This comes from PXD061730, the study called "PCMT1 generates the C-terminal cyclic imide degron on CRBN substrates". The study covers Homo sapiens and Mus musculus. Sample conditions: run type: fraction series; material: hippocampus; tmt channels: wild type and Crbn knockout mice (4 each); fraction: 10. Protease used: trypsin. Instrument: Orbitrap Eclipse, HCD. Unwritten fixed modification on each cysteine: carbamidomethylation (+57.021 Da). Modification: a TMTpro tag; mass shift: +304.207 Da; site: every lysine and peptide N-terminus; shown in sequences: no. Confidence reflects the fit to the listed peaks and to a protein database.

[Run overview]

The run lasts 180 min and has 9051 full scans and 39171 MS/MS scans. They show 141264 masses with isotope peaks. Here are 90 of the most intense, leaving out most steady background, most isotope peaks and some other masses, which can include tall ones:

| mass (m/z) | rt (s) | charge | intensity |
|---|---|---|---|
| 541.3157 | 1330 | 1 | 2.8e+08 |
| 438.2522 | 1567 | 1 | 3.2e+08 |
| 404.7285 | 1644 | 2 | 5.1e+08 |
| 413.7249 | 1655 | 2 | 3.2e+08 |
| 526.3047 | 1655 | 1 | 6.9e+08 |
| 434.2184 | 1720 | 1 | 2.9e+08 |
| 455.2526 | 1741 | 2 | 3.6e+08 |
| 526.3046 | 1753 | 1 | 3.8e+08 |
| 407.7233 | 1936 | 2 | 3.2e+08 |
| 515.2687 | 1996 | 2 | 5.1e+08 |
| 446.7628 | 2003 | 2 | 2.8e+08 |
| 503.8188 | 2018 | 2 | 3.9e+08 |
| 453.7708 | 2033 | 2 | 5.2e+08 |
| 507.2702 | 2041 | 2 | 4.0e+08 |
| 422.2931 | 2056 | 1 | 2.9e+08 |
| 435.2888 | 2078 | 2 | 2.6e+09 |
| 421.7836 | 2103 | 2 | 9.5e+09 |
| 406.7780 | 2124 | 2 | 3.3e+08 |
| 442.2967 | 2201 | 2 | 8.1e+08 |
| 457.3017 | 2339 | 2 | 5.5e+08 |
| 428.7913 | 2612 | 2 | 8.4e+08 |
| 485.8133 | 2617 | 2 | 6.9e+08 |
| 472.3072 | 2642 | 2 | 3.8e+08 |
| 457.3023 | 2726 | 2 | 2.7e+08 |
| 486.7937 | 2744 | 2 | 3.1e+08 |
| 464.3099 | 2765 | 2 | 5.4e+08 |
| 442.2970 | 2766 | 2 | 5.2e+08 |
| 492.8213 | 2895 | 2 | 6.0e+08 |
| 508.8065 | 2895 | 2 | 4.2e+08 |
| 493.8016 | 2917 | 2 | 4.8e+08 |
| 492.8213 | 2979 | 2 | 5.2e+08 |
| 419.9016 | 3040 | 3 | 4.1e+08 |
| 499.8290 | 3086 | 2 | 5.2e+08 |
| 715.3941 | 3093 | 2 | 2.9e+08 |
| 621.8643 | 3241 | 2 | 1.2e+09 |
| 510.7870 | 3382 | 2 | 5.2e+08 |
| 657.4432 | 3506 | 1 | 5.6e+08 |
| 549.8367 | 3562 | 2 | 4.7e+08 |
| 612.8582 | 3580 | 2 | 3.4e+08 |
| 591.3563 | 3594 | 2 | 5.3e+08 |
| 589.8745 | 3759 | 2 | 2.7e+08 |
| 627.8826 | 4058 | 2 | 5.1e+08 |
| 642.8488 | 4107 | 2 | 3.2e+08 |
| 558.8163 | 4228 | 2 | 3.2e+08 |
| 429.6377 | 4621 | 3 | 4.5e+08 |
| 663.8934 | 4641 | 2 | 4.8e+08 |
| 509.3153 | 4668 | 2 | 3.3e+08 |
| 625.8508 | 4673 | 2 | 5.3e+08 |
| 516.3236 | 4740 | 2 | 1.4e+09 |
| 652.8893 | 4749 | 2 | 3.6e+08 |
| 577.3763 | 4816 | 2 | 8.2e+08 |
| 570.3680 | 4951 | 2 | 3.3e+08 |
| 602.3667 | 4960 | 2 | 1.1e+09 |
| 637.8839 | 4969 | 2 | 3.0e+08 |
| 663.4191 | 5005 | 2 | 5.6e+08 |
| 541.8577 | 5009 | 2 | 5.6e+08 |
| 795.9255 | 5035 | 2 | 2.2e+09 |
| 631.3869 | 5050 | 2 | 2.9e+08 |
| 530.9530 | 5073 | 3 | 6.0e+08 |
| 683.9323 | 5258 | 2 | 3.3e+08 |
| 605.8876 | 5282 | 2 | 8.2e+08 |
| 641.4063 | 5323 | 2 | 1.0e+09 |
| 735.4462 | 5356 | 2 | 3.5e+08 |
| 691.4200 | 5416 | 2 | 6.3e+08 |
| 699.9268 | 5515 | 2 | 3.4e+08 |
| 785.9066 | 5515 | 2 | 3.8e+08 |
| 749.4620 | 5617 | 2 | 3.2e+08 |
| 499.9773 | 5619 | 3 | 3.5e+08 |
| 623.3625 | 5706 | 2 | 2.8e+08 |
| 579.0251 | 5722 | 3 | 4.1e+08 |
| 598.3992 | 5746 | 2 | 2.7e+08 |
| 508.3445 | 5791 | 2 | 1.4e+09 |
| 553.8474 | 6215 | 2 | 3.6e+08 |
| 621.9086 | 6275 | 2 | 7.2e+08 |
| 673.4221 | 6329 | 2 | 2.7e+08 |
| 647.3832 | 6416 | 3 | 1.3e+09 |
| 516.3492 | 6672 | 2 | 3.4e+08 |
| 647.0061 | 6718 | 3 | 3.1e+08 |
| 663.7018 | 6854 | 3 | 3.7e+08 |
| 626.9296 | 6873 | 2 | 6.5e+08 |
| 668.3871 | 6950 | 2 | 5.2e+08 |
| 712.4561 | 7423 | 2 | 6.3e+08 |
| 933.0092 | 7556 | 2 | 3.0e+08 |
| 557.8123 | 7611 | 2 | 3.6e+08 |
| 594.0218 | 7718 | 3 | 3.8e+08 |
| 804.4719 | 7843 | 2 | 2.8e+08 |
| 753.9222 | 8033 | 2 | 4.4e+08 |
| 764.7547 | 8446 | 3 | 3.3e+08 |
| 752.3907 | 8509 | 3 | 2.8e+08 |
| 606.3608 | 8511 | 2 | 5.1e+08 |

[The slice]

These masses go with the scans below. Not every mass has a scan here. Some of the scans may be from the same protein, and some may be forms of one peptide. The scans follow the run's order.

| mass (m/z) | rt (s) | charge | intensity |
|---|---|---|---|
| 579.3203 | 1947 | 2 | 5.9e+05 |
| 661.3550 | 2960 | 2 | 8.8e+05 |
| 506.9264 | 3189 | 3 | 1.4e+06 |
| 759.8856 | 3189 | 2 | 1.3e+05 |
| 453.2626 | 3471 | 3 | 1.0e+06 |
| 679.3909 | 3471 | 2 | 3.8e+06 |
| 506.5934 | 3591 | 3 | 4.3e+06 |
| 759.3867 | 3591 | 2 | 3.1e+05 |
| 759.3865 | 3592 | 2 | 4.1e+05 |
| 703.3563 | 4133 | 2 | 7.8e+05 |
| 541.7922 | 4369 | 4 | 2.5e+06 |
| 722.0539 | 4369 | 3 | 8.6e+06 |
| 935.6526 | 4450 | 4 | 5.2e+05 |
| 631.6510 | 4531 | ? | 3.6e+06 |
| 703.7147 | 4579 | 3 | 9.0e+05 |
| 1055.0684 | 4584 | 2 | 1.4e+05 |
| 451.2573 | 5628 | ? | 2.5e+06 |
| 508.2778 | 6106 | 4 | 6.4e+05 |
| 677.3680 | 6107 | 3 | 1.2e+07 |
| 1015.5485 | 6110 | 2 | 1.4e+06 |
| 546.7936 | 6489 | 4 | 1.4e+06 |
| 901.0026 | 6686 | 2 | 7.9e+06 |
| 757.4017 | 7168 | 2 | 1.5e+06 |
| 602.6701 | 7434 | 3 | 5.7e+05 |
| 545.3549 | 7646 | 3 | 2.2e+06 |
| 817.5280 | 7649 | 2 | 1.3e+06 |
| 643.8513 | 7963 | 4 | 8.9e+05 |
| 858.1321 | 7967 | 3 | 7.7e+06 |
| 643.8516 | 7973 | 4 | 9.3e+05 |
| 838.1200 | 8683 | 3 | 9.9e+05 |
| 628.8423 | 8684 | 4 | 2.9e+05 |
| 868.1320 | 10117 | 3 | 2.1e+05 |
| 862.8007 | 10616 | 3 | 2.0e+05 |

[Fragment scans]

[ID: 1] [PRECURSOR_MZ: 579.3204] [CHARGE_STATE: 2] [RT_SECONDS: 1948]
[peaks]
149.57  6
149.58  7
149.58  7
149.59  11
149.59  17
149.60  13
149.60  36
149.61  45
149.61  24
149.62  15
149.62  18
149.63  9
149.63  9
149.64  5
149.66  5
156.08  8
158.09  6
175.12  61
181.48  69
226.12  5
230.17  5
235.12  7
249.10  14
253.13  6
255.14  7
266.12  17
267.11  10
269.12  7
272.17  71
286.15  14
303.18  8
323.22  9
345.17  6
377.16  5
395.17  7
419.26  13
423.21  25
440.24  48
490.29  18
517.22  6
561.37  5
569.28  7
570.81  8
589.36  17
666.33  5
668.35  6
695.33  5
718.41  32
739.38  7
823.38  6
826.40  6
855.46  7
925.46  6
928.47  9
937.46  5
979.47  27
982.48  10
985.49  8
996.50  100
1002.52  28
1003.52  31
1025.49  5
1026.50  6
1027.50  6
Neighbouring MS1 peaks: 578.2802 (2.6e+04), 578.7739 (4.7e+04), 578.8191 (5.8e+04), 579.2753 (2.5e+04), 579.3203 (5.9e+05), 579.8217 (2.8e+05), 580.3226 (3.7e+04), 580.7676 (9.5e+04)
Explained peaks: 175.12 [y1], 303.18 [y2], 440.24 [y3], 569.28 [y4], 668.35 [y5], 739.38 [y6], 419.26 [b1], 490.29 [b2], 589.36 [b3], 718.41 [b4], 855.46 [b5], 158.09 [y1-17], 286.15 [y2-17], 423.21 [y3-17], 561.37 [a3], 570.81 [prec-17(2+)], 377.16 [internal EHQ-18], 395.17 [internal EHQ]
Assignment: NAVEHQR (very strong, 99%)
Source protein: Kinectin (Ktn1, Q61595)

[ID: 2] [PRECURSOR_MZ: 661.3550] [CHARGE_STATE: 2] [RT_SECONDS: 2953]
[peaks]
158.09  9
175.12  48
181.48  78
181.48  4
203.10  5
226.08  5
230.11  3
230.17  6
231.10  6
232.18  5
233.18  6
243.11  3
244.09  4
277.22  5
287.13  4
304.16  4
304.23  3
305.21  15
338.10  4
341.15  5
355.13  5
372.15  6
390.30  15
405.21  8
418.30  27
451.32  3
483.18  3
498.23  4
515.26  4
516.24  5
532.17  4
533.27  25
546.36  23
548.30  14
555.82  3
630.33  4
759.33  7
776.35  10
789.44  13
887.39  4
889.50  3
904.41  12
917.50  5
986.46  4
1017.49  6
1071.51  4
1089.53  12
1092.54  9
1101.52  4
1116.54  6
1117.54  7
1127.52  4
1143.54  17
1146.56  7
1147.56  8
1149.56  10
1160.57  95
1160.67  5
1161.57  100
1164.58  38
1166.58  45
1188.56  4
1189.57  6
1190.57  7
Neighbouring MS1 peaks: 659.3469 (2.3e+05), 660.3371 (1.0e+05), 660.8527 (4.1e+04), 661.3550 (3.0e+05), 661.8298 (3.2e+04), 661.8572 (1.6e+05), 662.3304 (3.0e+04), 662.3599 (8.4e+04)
Explained peaks: 175.12 [y1], 304.16 [y2], 405.21 [y3], 533.27 [y4], 776.35 [y6], 904.41 [y7], 418.30 [b1], 546.36 [b2], 789.44 [b4], 917.50 [b5], 158.09 [y1-17], 287.13 [y2-17], 515.26 [y4-18], 516.24 [y4-17], 759.33 [y6-17], 887.39 [y7-17], 390.30 [a1], 372.15 [internal QNE], 305.21 [tag ion]
Assignment: LQNEQTER (very strong, 99%)
Source protein: Kinectin (Ktn1, Q61595)

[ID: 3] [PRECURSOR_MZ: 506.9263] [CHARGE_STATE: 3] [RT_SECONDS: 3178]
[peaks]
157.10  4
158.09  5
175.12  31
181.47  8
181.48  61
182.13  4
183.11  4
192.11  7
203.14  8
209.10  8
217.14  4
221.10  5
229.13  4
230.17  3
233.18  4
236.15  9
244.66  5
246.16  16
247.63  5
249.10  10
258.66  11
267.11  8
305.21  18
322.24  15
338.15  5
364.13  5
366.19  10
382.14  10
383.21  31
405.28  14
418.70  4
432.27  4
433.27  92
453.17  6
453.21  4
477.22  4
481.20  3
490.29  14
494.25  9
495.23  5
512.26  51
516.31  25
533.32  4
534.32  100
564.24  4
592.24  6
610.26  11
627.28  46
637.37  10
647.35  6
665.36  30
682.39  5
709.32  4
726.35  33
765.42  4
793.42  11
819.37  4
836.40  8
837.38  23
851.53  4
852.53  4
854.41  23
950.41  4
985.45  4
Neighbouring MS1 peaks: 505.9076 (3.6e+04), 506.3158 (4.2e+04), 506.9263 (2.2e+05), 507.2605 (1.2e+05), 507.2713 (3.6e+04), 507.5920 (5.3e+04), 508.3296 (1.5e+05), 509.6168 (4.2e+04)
Explained peaks: 175.12 [y1], 246.16 [y2], 383.21 [y3], 192.11 [y3(2+)], 512.26 [y4], 627.28 [y5], 726.35 [y6], 854.41 [y7], 985.45 [y8], 433.27 [b1], 534.32 [b2], 665.36 [b3], 793.42 [b4], 158.09 [y1-17], 229.13 [y2-17], 366.19 [y3-17], 494.25 [y4-18], 495.23 [y4-17], 247.63 [y4-18(2+)], 610.26 [y5-17], 709.32 [y6-17], 836.40 [y7-18], 837.38 [y7-17], 418.70 [y7-18(2+)], 516.31 [b2-18], 647.35 [b3-18], 405.28 [a1], 637.37 [a3], 765.42 [a4], 209.10 [internal HA], 249.10 [internal EH-18], 267.11 [internal EH], 338.15 [internal EHA], 364.13 [internal DEH-18], 382.14 [internal DEH], 453.17 [internal DEHA], 481.20 [internal VDEH], 305.21 [tag ion]
Assignment: QTMQVDEHAR (very strong, 99%)
Source protein: 3-ketoacyl-CoA thiolase, mitochondrial (Acaa2, Q8BWT1)

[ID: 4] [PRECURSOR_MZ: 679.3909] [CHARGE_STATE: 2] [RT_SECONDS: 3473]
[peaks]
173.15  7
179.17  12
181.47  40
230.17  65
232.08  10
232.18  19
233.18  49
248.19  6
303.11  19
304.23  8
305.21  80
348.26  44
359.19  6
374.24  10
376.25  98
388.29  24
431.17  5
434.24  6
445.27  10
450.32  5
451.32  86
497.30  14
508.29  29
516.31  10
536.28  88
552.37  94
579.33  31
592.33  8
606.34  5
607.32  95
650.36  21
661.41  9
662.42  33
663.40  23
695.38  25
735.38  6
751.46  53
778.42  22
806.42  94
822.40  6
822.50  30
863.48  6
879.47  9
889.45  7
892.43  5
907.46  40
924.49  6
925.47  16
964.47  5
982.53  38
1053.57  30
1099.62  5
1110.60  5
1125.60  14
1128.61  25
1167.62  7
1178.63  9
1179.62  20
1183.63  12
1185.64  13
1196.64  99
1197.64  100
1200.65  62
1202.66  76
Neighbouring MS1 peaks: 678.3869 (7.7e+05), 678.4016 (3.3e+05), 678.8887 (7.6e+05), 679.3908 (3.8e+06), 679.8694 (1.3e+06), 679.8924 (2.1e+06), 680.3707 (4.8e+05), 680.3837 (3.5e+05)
Explained peaks: 451.32 [y1], 552.37 [y2], 751.46 [y4], 822.50 [y5], 982.53 [y6], 376.25 [b1], 536.28 [b2], 607.32 [b3], 806.42 [b5], 907.46 [b6], 662.42 [y3-18], 663.40 [y3-17], 889.45 [b6-18], 348.26 [a1], 508.29 [a2], 579.33 [a3], 778.42 [a5], 879.47 [a6], 232.08 [internal CA], 303.11 [internal CAA], 431.17 [internal CAAQ], 305.21 [tag ion]
Assignment: ACAAQTK (strong, 95%)
Source protein: 26S proteasome regulatory subunit 6A (Psmc3, O88685)

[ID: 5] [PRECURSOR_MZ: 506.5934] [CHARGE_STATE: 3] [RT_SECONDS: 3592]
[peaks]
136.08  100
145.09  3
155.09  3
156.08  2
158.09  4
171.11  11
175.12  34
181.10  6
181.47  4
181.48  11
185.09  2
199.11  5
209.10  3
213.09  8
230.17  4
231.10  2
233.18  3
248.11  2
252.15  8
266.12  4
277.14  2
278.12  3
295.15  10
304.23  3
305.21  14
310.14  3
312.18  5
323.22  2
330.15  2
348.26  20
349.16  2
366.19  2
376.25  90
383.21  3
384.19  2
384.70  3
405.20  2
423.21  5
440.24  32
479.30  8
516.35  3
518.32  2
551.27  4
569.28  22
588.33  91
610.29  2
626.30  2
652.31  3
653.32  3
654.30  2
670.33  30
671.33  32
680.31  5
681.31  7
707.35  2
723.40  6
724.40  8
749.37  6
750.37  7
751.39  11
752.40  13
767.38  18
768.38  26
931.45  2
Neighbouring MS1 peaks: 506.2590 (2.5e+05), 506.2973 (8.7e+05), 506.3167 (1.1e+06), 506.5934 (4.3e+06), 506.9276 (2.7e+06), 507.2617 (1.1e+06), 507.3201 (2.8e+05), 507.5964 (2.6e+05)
Explained peaks: 175.12 [y1], 312.18 [y2], 383.21 [y3], 440.24 [y4], 569.28 [y5], 670.33 [y6], 767.38 [y7], 384.19 [y7(2+)], 349.16 [y9(3+)], 376.25 [b1], 588.33 [b3], 751.39 [b4], 158.09 [y1-17], 295.15 [y2-17], 366.19 [y3-17], 423.21 [y4-17], 551.27 [y5-18], 652.31 [y6-18], 749.37 [y7-18], 348.26 [a1], 723.40 [a4], 171.11 [internal PT-28], 181.10 [internal PT-18], 185.09 [internal PD-28], 199.11 [internal PT], 209.10 [internal AH], 213.09 [internal PD], 231.10 [internal TE], 266.12 [internal GAH], 136.08 [immonium Y], 305.21 [tag ion]
Assignment: APDYPTEGAHR (very strong, 99%)
Source protein: NIF3-like protein 1 (Nif3l1, Q9EQ80)

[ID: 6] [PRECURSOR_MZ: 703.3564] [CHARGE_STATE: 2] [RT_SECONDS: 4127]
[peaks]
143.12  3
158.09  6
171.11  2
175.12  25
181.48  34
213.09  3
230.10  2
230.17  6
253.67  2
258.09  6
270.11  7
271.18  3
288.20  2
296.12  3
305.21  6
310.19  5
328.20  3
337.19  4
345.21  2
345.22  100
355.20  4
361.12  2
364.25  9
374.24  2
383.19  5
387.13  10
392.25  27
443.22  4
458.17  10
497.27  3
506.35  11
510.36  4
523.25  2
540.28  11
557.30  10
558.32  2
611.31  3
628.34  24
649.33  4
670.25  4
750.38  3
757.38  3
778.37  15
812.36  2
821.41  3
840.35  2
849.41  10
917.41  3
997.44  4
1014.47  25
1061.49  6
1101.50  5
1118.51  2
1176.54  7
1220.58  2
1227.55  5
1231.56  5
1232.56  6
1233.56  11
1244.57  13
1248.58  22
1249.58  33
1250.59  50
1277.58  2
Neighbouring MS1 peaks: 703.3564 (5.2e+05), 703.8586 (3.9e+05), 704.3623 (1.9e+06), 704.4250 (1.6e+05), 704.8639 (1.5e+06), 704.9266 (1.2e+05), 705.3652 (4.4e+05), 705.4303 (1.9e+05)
Explained peaks: 175.12 [y1], 288.20 [y2], 345.22 [y3], 557.30 [y5], 628.34 [y6], 757.38 [y7], 917.41 [y8], 1014.47 [y9], 392.25 [b1], 649.33 [b3], 778.37 [b4], 849.41 [b5], 1061.49 [b7], 1118.51 [b8], 158.09 [y1-17], 271.18 [y2-17], 328.20 [y3-17], 443.22 [y4-17], 540.28 [y5-17], 611.31 [y6-17], 997.44 [y9-17], 364.25 [a1], 750.38 [a4], 821.41 [a5], 143.12 [internal GL-28], 171.11 [internal GL], 213.09 [internal PD], 230.10 [internal PC-28], 258.09 [internal PC], 270.11 [internal PDG], 361.12 [internal CEA], 383.19 [internal PDGL], 387.13 [internal PCE], 458.17 [internal PCEA], 670.25 [internal PCEAPD], 305.21 [tag ion]
Assignment: SPCEAPDGLR (very strong, 99%)
Source protein: Glutamate-rich protein 5 (Erich5, Q8K0S2)

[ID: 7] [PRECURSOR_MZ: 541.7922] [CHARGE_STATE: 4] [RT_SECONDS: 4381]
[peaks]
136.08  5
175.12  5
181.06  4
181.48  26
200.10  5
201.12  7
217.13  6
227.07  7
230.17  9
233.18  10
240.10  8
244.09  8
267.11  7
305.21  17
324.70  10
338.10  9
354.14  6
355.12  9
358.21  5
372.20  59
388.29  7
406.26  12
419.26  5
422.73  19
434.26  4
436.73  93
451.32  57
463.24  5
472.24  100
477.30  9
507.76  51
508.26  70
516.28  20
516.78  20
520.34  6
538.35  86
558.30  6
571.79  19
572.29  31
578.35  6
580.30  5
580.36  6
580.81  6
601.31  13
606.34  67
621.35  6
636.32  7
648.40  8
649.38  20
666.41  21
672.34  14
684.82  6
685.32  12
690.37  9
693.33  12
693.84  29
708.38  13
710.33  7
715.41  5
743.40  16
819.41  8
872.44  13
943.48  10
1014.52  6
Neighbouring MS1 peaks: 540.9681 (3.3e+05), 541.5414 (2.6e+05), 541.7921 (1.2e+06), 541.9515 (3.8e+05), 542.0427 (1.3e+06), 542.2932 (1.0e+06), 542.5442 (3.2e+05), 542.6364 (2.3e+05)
Explained peaks: 451.32 [y1], 538.35 [y2], 666.41 [y3], 406.26 [b1], 477.30 [b2], 606.34 [b3], 743.40 [b4], 372.20 [b4(2+)], 872.44 [b5], 436.73 [b5(2+)], 943.48 [b6], 472.24 [b6(2+)], 1014.52 [b7], 507.76 [b7(2+)], 571.79 [b8(2+)], 693.33 [b10(2+)], 520.34 [y2-18], 648.40 [y3-18], 649.38 [y3-17], 324.70 [y3-18(2+)], 463.24 [b6-18(2+)], 684.82 [b10-17(2+)], 578.35 [a3], 715.41 [a4], 200.10 [internal AQ], 244.09 [internal QD], 267.11 [internal EH], 305.21 [tag ion]
Assignment: TAEHEAAQQDLQSK (very strong, 99%)
Source protein: Kinectin (Ktn1, Q61595)

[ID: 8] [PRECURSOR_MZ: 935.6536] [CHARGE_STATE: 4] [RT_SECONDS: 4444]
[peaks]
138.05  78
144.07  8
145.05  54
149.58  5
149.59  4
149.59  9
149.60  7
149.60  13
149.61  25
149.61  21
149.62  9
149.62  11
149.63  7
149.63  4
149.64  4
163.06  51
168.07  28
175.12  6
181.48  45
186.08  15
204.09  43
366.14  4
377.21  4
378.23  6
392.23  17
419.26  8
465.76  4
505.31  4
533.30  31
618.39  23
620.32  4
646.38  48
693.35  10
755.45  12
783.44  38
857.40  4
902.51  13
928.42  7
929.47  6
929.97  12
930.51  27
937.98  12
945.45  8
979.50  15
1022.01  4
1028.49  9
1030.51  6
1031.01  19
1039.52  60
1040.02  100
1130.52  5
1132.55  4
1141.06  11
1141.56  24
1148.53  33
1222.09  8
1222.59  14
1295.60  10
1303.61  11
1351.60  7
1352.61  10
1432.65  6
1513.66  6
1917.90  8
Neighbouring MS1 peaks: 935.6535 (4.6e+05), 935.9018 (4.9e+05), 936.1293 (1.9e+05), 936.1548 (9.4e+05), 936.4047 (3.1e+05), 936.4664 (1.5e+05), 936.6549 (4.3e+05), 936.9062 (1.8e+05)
Explained peaks: 175.12 [y1], 377.21 [y3], 945.45 [y8], 419.26 [b1], 533.30 [b2], 646.38 [b3], 783.44 [b4], 392.23 [b4(2+)], 930.51 [b5], 465.76 [b5(2+)], 928.42 [y8-17], 505.31 [a2], 618.39 [a3], 755.45 [a4], 902.51 [a5], 138.05 [HexNAc fragment oxonium], 144.07 [HexNAc fragment oxonium], 168.07 [HexNAc-2H2O oxonium], 186.08 [HexNAc-H2O oxonium], 204.09 [HexNAc oxonium], 366.14 [HexHexNAc oxonium], 693.35 [Y1(3+)], 937.98 [Y0(2+)], 1039.52 [Y1(2+)], 1141.06 [Y2(2+)], 1222.09 [Y3(2+)], 1040.02 [Y1(2+) isotope], 1141.56 [Y2(2+) isotope], 1222.59 [Y3(2+) isotope]
Assignment: NNIHFPGHN(HexNAc2Hex9)YTTR (strong, 90%)
Source protein: P2X purinoceptor 7 (P2rx7, Q9Z1M0)

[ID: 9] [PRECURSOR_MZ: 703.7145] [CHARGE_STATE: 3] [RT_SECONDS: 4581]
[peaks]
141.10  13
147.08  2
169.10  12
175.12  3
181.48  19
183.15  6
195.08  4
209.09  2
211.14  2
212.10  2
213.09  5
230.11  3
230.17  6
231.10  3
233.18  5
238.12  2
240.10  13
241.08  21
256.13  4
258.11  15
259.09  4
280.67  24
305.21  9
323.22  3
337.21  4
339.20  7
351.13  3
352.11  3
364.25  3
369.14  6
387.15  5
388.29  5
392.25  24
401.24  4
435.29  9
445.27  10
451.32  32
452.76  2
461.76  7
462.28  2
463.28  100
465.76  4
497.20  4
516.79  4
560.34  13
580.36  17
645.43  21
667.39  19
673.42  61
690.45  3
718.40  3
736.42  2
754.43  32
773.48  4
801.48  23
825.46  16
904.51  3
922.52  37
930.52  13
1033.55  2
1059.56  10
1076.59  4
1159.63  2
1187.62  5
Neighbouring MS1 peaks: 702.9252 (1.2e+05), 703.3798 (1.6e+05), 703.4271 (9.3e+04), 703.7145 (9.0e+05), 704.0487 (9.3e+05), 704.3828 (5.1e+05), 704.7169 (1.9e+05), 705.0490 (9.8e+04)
Explained peaks: 451.32 [y1], 580.36 [y2], 667.39 [y3], 754.43 [y4], 825.46 [y5], 922.52 [y6], 461.76 [y6(2+)], 392.25 [b1], 463.28 [b2], 560.34 [b3], 673.42 [b4], 801.48 [b5], 930.52 [b6], 1059.56 [b7], 1187.62 [b8], 736.42 [y4-18], 904.51 [y6-18], 452.76 [y6-18(2+)], 1033.55 [y7-17], 516.79 [y7-18(2+)], 445.27 [b2-18], 364.25 [a1], 435.29 [a2], 645.43 [a4], 773.48 [a5], 1159.63 [a8], 141.10 [internal AP-28], 169.10 [internal AP], 183.15 [internal PI-28], 211.14 [internal PI], 230.11 [internal QE-28], 231.10 [internal EE-28], 238.12 [internal PAS-18], 240.10 [internal QE-18], 241.08 [internal EE-18], 256.13 [internal PAS], 258.11 [internal QE], 259.09 [internal EE], 339.20 [internal PIQ], 369.14 [internal QEE-18], 387.15 [internal QEE], 305.21 [tag ion]
Assignment: SAPIQEEQPASSEK (very strong, 99%)
Source protein: Spermatogenesis-associated serine-rich protein 2 (Spats2, Q8K1N4)

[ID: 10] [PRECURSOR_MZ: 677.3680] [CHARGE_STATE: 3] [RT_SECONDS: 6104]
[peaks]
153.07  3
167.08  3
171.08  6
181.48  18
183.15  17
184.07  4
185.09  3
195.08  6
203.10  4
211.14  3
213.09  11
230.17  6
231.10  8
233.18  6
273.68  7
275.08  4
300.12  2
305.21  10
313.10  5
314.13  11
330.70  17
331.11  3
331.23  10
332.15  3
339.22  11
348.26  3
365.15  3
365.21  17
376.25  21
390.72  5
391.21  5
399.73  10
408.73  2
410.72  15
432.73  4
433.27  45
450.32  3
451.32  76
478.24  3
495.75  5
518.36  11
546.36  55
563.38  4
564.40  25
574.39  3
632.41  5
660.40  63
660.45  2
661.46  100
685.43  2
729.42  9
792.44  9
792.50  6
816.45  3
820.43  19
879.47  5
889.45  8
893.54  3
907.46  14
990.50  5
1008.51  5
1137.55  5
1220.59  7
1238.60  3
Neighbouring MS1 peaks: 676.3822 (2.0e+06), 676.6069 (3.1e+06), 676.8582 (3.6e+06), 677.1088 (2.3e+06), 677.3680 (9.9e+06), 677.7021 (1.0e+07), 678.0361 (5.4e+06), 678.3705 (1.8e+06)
Explained peaks: 451.32 [y1], 564.40 [y2], 661.46 [y3], 331.23 [y3(2+)], 792.50 [y4], 893.54 [y5], 376.25 [b1], 433.27 [b2], 546.36 [b3], 660.40 [b4], 820.43 [b5], 907.46 [b6], 1008.51 [b7], 1137.55 [b8], 1238.60 [b9], 889.45 [b6-18], 990.50 [b7-18], 1220.59 [b9-18], 348.26 [a1], 518.36 [a3], 632.41 [a4], 792.44 [a5], 879.47 [a6], 183.15 [internal PI-28], 203.10 [internal TE-28], 211.14 [internal PI], 213.09 [internal TE-18], 231.10 [internal TE], 275.08 [internal NC], 314.13 [internal TET-18], 332.15 [internal TET], 305.21 [tag ion]
Assignment: AGLNCSTETMPIK (very strong, 99%)
Source protein: Eukaryotic translation initiation factor 2 subunit 1 (Eif2s1, Q6ZWX6)

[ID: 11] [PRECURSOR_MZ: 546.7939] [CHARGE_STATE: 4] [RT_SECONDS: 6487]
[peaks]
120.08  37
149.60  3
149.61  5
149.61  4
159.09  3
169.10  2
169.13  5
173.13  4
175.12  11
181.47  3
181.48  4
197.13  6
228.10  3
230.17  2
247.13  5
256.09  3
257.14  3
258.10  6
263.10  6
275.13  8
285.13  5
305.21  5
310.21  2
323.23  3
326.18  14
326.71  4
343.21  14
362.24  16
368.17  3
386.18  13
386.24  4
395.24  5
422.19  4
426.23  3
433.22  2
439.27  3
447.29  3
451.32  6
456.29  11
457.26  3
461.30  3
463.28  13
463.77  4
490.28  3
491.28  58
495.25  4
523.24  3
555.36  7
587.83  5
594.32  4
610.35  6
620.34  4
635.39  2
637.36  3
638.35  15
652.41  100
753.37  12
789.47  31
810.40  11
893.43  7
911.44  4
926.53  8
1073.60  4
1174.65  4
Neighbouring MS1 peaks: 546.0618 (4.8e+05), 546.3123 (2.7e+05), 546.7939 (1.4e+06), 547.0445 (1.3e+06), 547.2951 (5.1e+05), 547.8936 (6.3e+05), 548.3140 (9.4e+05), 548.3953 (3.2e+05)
Explained peaks: 175.12 [y1], 343.21 [y3], 456.29 [y4], 555.36 [y5], 652.41 [y6], 326.71 [y6(2+)], 789.47 [y7], 395.24 [y7(2+)], 926.53 [y8], 463.77 [y8(2+)], 1073.60 [y9], 1174.65 [y10], 587.83 [y10(2+)], 637.36 [y11(2+)], 362.24 [b1], 491.28 [b2], 638.35 [b3], 753.37 [b4], 810.40 [b5], 911.44 [b6], 326.18 [y3-17], 439.27 [y4-17], 635.39 [y6-17], 620.34 [b3-18], 893.43 [b6-18], 463.28 [a2], 610.35 [a3], 169.10 [internal PA], 169.13 [internal PV-28], 197.13 [internal PV], 247.13 [internal HH-28], 257.14 [internal FH-28], 263.10 [internal FD], 275.13 [internal HH], 285.13 [internal FH], 310.21 [internal PVL], 368.17 [internal TFH-18], 386.18 [internal TFH], 422.19 [internal FHH], 523.24 [internal TFHH], 120.08 [immonium F], 305.21 [tag ion]
Assignment: GEFDGTVTFHHPVLPAR (very strong, 99%)
Source protein: Regulator of MON1-CCZ1 complex (Rmc1, Q8VC42)

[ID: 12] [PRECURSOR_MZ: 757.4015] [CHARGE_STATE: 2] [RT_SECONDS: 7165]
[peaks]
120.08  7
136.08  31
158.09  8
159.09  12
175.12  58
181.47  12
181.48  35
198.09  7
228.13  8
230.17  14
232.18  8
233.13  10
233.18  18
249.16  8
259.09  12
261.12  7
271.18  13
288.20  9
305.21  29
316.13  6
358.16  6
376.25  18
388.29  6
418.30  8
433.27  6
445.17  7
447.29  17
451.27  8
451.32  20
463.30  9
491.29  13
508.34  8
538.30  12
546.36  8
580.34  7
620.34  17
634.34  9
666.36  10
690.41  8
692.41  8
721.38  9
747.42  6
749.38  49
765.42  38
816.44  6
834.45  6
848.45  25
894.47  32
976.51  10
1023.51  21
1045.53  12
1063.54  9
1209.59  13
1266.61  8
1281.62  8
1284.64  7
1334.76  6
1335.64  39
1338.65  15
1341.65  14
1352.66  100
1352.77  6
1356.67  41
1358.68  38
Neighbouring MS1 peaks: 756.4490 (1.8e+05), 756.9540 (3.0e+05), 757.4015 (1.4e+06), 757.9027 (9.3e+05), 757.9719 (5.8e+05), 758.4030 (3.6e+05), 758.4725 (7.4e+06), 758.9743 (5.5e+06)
Explained peaks: 175.12 [y1], 288.20 [y2], 451.27 [y3], 538.30 [y4], 666.36 [y5], 765.42 [y6], 894.47 [y7], 1023.51 [y8], 491.29 [b1], 620.34 [b2], 749.38 [b3], 848.45 [b4], 976.51 [b5], 1063.54 [b6], 158.09 [y1-17], 271.18 [y2-17], 747.42 [y6-18], 1045.53 [b6-18], 463.30 [a1], 721.38 [a3], 228.13 [internal VQ], 259.09 [internal EE], 358.16 [internal EEV], 136.08 [immonium Y], 159.09 [immonium W], 305.21 [tag ion]
Assignment: WEEVQSYIR (very strong, 99%)
Source protein: Kinectin (Ktn1, Q61595)

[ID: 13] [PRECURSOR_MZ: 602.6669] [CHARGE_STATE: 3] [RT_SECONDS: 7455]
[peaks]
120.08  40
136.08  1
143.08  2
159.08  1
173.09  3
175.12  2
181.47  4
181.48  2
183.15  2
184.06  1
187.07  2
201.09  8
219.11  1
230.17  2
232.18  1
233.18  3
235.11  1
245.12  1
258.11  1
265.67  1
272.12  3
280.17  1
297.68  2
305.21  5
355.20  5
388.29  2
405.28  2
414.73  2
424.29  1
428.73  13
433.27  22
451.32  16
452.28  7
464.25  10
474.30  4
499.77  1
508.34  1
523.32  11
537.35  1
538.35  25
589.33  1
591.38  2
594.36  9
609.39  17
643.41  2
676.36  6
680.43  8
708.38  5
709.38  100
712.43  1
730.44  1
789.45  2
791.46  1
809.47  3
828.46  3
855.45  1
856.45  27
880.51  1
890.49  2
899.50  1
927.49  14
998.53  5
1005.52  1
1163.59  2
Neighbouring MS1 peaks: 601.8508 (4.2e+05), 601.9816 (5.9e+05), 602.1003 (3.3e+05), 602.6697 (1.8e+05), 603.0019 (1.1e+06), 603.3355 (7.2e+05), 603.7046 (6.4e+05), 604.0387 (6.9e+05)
Explained peaks: 175.12 [y1], 474.30 [y4], 589.33 [y5], 676.36 [y6], 789.45 [y7], 890.49 [y8], 1005.52 [y9], 1163.59 [y11], 433.27 [b1], 643.41 [b3], 730.44 [b4], 245.12 [y2-17], 712.43 [b4-18], 405.28 [a1], 305.21 [tag ion]
Assignment: QPLSADTLSDVLSR (strong, 90%)
Source protein: FRY like transcription coactivator (Fryl, F8VQ05)
Likely also present: FAADFAAEAASK [z=3] - 451.32 [y1], 523.32 [b2], 538.35 [y2], 594.36 [b3], 609.39 [y3], 680.43 [y4], 709.38 [b4], 809.47 [y5], 856.45 [b5], 880.51 [y6], 927.49 [b6], 998.53 [b7]

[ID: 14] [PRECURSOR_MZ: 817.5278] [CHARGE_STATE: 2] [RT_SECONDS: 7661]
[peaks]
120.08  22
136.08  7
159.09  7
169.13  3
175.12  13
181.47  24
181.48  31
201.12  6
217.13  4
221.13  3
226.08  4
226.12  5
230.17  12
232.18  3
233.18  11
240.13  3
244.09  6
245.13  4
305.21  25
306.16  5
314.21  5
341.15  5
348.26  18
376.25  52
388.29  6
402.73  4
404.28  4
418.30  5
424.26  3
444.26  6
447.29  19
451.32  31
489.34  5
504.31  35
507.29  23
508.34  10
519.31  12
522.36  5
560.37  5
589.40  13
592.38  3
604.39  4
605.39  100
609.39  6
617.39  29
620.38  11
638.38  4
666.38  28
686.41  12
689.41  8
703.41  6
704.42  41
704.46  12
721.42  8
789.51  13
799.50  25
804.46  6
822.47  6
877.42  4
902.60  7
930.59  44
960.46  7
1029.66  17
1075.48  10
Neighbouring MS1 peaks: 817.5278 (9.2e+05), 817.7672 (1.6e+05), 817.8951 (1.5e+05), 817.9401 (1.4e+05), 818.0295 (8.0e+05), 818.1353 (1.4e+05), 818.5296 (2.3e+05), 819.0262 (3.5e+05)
Explained peaks: 451.32 [y1], 508.34 [y2], 605.39 [y3], 704.46 [y4], 376.25 [b1], 447.29 [b2], 504.31 [b3], 617.39 [b4], 704.42 [b5], 930.59 [b7], 1029.66 [b8], 686.41 [b5-18], 799.50 [b6-18], 348.26 [a1], 589.40 [a4], 902.60 [a7], 201.12 [internal IS], 314.21 [internal ISL], 305.21 [tag ion]
Assignment: AAGISLIVPGK (very strong, 99%)
Source protein: Rap1 GTPase-activating protein 1 (Rap1gap, A2ALS5)

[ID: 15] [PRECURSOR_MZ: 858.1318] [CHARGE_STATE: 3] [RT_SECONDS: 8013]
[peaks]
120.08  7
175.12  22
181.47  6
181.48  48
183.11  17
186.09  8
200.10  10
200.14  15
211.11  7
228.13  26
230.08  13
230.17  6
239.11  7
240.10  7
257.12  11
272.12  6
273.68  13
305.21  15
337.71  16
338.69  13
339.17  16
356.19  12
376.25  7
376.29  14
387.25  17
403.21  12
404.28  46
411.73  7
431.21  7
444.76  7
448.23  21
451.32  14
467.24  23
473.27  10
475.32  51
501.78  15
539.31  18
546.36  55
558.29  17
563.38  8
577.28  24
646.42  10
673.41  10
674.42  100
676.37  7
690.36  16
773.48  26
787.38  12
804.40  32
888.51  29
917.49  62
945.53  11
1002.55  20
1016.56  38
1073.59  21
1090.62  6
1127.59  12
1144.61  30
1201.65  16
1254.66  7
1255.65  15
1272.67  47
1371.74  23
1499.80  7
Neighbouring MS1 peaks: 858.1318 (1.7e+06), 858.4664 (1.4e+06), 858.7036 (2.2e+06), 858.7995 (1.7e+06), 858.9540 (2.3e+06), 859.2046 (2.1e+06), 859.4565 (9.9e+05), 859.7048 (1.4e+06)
Explained peaks: 175.12 [y1], 448.23 [y3], 577.28 [y4], 690.36 [y5], 804.40 [y6], 917.49 [y7], 1016.56 [y8], 1144.61 [y9], 1272.67 [y10], 1371.74 [y11], 1499.80 [y12], 404.28 [b1], 475.32 [b2], 546.36 [b3], 674.42 [b4], 773.48 [b5], 888.51 [b6], 945.53 [b7], 1002.55 [b8], 1073.59 [b9], 1201.65 [b10], 431.21 [y3-17], 787.38 [y6-17], 1127.59 [y9-17], 1254.66 [y10-18], 1255.65 [y10-17], 376.29 [a1], 646.42 [a4], 186.09 [internal GGA], 200.10 [internal AQ], 200.14 [internal QV-28], 228.13 [internal QV], 230.08 [internal DGG], 257.12 [internal QQ], 272.12 [internal VDG], 356.19 [internal QVQ], 305.21 [tag ion]
Assignment: VAAQVDGGAQVQQVLNIECLR (very strong, 99%)
Source protein: AP-2 complex subunit alpha-1 (Ap2a1, P17426)

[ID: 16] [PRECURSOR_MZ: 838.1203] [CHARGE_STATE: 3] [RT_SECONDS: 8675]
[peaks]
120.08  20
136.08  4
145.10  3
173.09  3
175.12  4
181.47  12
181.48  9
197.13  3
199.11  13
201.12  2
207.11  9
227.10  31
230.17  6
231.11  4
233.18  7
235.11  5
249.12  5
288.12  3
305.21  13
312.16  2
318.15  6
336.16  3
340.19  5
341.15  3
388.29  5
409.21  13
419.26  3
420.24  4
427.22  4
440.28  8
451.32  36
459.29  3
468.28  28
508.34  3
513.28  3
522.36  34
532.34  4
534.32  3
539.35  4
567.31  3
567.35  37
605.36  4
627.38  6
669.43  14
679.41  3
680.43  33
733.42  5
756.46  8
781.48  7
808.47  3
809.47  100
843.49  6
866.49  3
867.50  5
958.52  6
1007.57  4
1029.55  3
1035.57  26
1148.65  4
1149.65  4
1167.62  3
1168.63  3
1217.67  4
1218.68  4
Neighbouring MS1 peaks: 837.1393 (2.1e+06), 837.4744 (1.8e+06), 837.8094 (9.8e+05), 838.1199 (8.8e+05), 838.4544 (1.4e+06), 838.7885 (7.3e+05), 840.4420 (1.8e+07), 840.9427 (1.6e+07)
Explained peaks: 451.32 [y1], 522.36 [y2], 669.43 [y3], 756.46 [y4], 843.49 [y5], 958.52 [y6], 1029.55 [y7], 468.28 [b1], 567.35 [b2], 680.43 [b3], 809.47 [b4], 1035.57 [b6], 1148.65 [b7], 1217.67 [b8-18], 440.28 [a1], 539.35 [a2], 781.48 [a4], 1007.57 [a6], 145.10 [internal TA-28], 173.09 [internal TA], 199.11 [internal EP-28], 201.12 [internal IS], 207.11 [internal SF-28], 227.10 [internal EP], 231.11 [internal FT-18], 235.11 [internal SF], 249.12 [internal FT], 288.12 [internal TAD], 318.15 [internal SFT-18], 336.16 [internal SFT], 340.19 [internal LEP], 427.22 [internal PEIS], 120.08 [immonium F], 136.08 [immonium Y], 305.21 [tag ion], 1149.65 [b7 isotope], 1218.68 [b8-18 isotope]
Assignment: YVLEPEISFTADSSFAK (very strong, 99%)
Source protein: UDP-glucose:glycoprotein glucosyltransferase 1 (Uggt1, Q6P5E4)

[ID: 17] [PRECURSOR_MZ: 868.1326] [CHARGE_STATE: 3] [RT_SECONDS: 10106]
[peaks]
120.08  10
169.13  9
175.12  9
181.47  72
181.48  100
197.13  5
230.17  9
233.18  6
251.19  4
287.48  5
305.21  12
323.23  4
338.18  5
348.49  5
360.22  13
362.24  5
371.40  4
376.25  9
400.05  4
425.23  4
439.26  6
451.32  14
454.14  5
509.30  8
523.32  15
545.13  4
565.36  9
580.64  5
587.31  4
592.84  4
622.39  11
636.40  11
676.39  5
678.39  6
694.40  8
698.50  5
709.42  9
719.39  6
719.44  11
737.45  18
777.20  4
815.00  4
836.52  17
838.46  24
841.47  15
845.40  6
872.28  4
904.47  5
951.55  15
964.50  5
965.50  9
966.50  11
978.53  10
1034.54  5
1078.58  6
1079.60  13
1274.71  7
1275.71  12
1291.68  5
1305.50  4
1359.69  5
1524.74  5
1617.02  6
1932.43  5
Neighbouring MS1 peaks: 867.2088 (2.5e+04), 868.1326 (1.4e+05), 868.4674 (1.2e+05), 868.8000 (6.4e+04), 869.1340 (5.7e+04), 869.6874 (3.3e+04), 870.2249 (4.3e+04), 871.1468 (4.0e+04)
Explained peaks: 451.32 [y1], 565.36 [y2], 694.40 [y3], 841.47 [y4], 978.53 [y5], 362.24 [b1], 509.30 [b2], 622.39 [b3], 709.42 [b4], 838.46 [b5], 951.55 [b6], 1079.60 [b7], 676.39 [y3-18], 1291.68 [b9-64], 120.08 [immonium F], 305.21 [tag ion]
Assignment: GFLSELQEM(ox)LGVHFENK (very strong, 99%)
Source protein: NIF3-like protein 1 (Nif3l1, Q9EQ80)

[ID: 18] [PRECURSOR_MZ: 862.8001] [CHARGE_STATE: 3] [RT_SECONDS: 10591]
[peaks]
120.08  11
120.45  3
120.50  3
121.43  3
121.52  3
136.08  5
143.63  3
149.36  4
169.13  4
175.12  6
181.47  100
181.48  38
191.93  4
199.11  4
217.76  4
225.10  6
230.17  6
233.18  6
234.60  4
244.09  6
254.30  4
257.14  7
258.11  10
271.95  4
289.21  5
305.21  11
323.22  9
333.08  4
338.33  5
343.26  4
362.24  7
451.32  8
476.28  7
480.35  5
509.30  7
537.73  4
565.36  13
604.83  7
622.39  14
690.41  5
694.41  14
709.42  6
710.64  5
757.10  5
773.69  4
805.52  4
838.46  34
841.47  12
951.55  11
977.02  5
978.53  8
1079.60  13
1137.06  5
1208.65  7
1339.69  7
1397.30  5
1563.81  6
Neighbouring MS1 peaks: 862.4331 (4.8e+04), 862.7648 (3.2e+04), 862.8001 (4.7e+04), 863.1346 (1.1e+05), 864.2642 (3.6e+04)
Relative to scan 17, this peptide measures about 16.00 Da lighter. Recurring here: that scan's b5, b6, b7, y1, y2, y3, y4 and y5.
Explained peaks: 451.32 [y1], 565.36 [y2], 694.41 [y3], 841.47 [y4], 978.53 [y5], 362.24 [b1], 509.30 [b2], 622.39 [b3], 709.42 [b4], 838.46 [b5], 951.55 [b6], 1079.60 [b7], 1208.65 [b8], 1339.69 [b9], 120.08 [immonium F], 305.21 [tag ion]
Assignment: GFLSELQEMLGVHFENK (very strong, 99%)
Source protein: NIF3-like protein 1 (Nif3l1, Q9EQ80)

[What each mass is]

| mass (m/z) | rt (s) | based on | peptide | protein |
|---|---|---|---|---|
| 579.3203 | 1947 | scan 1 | NAVEHQR | Ktn1 |
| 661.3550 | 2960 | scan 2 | LQNEQTER | Ktn1 |
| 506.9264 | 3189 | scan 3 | QTMQVDEHAR | Acaa2 |
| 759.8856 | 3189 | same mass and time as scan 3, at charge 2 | QTMQVDEHAR | Acaa2 |
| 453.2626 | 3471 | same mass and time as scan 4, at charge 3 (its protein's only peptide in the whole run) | ACAAQTK | Psmc3 (rests on one peptide) |
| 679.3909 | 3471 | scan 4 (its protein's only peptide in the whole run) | ACAAQTK | Psmc3 (rests on one peptide) |
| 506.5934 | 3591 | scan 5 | APDYPTEGAHR | Nif3l1 |
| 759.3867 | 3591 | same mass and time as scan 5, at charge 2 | APDYPTEGAHR | Nif3l1 |
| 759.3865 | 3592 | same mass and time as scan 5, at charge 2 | APDYPTEGAHR | Nif3l1 |
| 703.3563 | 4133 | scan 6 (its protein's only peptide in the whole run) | SPCEAPDGLR | Erich5 (rests on one peptide) |
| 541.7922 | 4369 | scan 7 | TAEHEAAQQDLQSK | Ktn1 |
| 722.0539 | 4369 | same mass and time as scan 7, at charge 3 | TAEHEAAQQDLQSK | Ktn1 |
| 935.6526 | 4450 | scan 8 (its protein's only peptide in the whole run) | NNIHFPGHN(HexNAc2Hex9)YTTR | P2rx7 (rests on one peptide) |
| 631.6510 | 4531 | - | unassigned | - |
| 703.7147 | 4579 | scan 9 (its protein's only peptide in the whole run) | SAPIQEEQPASSEK | Spats2 (rests on one peptide) |
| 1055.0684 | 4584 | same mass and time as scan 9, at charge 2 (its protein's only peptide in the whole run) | SAPIQEEQPASSEK | Spats2 (rests on one peptide) |
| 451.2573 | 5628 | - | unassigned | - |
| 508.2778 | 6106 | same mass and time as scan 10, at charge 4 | AGLNCSTETMPIK | Eif2s1 |
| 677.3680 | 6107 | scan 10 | AGLNCSTETMPIK | Eif2s1 |
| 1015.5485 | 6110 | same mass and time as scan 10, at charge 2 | AGLNCSTETMPIK | Eif2s1 |
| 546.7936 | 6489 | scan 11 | GEFDGTVTFHHPVLPAR | Rmc1 |
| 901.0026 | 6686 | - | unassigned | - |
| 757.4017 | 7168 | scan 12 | WEEVQSYIR | Ktn1 |
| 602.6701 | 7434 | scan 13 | QPLSADTLSDVLSR | Fryl |
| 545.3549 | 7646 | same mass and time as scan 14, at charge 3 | AAGISLIVPGK | Rap1gap |
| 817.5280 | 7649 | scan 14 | AAGISLIVPGK | Rap1gap |
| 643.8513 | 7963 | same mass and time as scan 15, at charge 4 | VAAQVDGGAQVQQVLNIECLR | Ap2a1 |
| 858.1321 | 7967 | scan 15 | VAAQVDGGAQVQQVLNIECLR | Ap2a1 |
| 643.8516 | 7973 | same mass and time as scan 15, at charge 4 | VAAQVDGGAQVQQVLNIECLR | Ap2a1 |
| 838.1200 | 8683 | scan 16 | YVLEPEISFTADSSFAK | Uggt1 |
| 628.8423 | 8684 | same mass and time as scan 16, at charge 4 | YVLEPEISFTADSSFAK | Uggt1 |
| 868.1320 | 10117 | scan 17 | GFLSELQEM(ox)LGVHFENK | Nif3l1 |
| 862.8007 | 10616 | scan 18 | GFLSELQEMLGVHFENK | Nif3l1 |

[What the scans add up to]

- Scans 1, 2, 7 and 12: 4 peptides of Kinectin (Ktn1, Q61595). These scans cover residues 500-508, 511-524, 996-1002 and 1245-1252 of its 1327 residues.
- Scans 5, 17 and 18: 2 peptides of NIF3-like protein 1 (Nif3l1, Q9EQ80). These scans cover residues 157-167 and 344-360 of its 376 residues.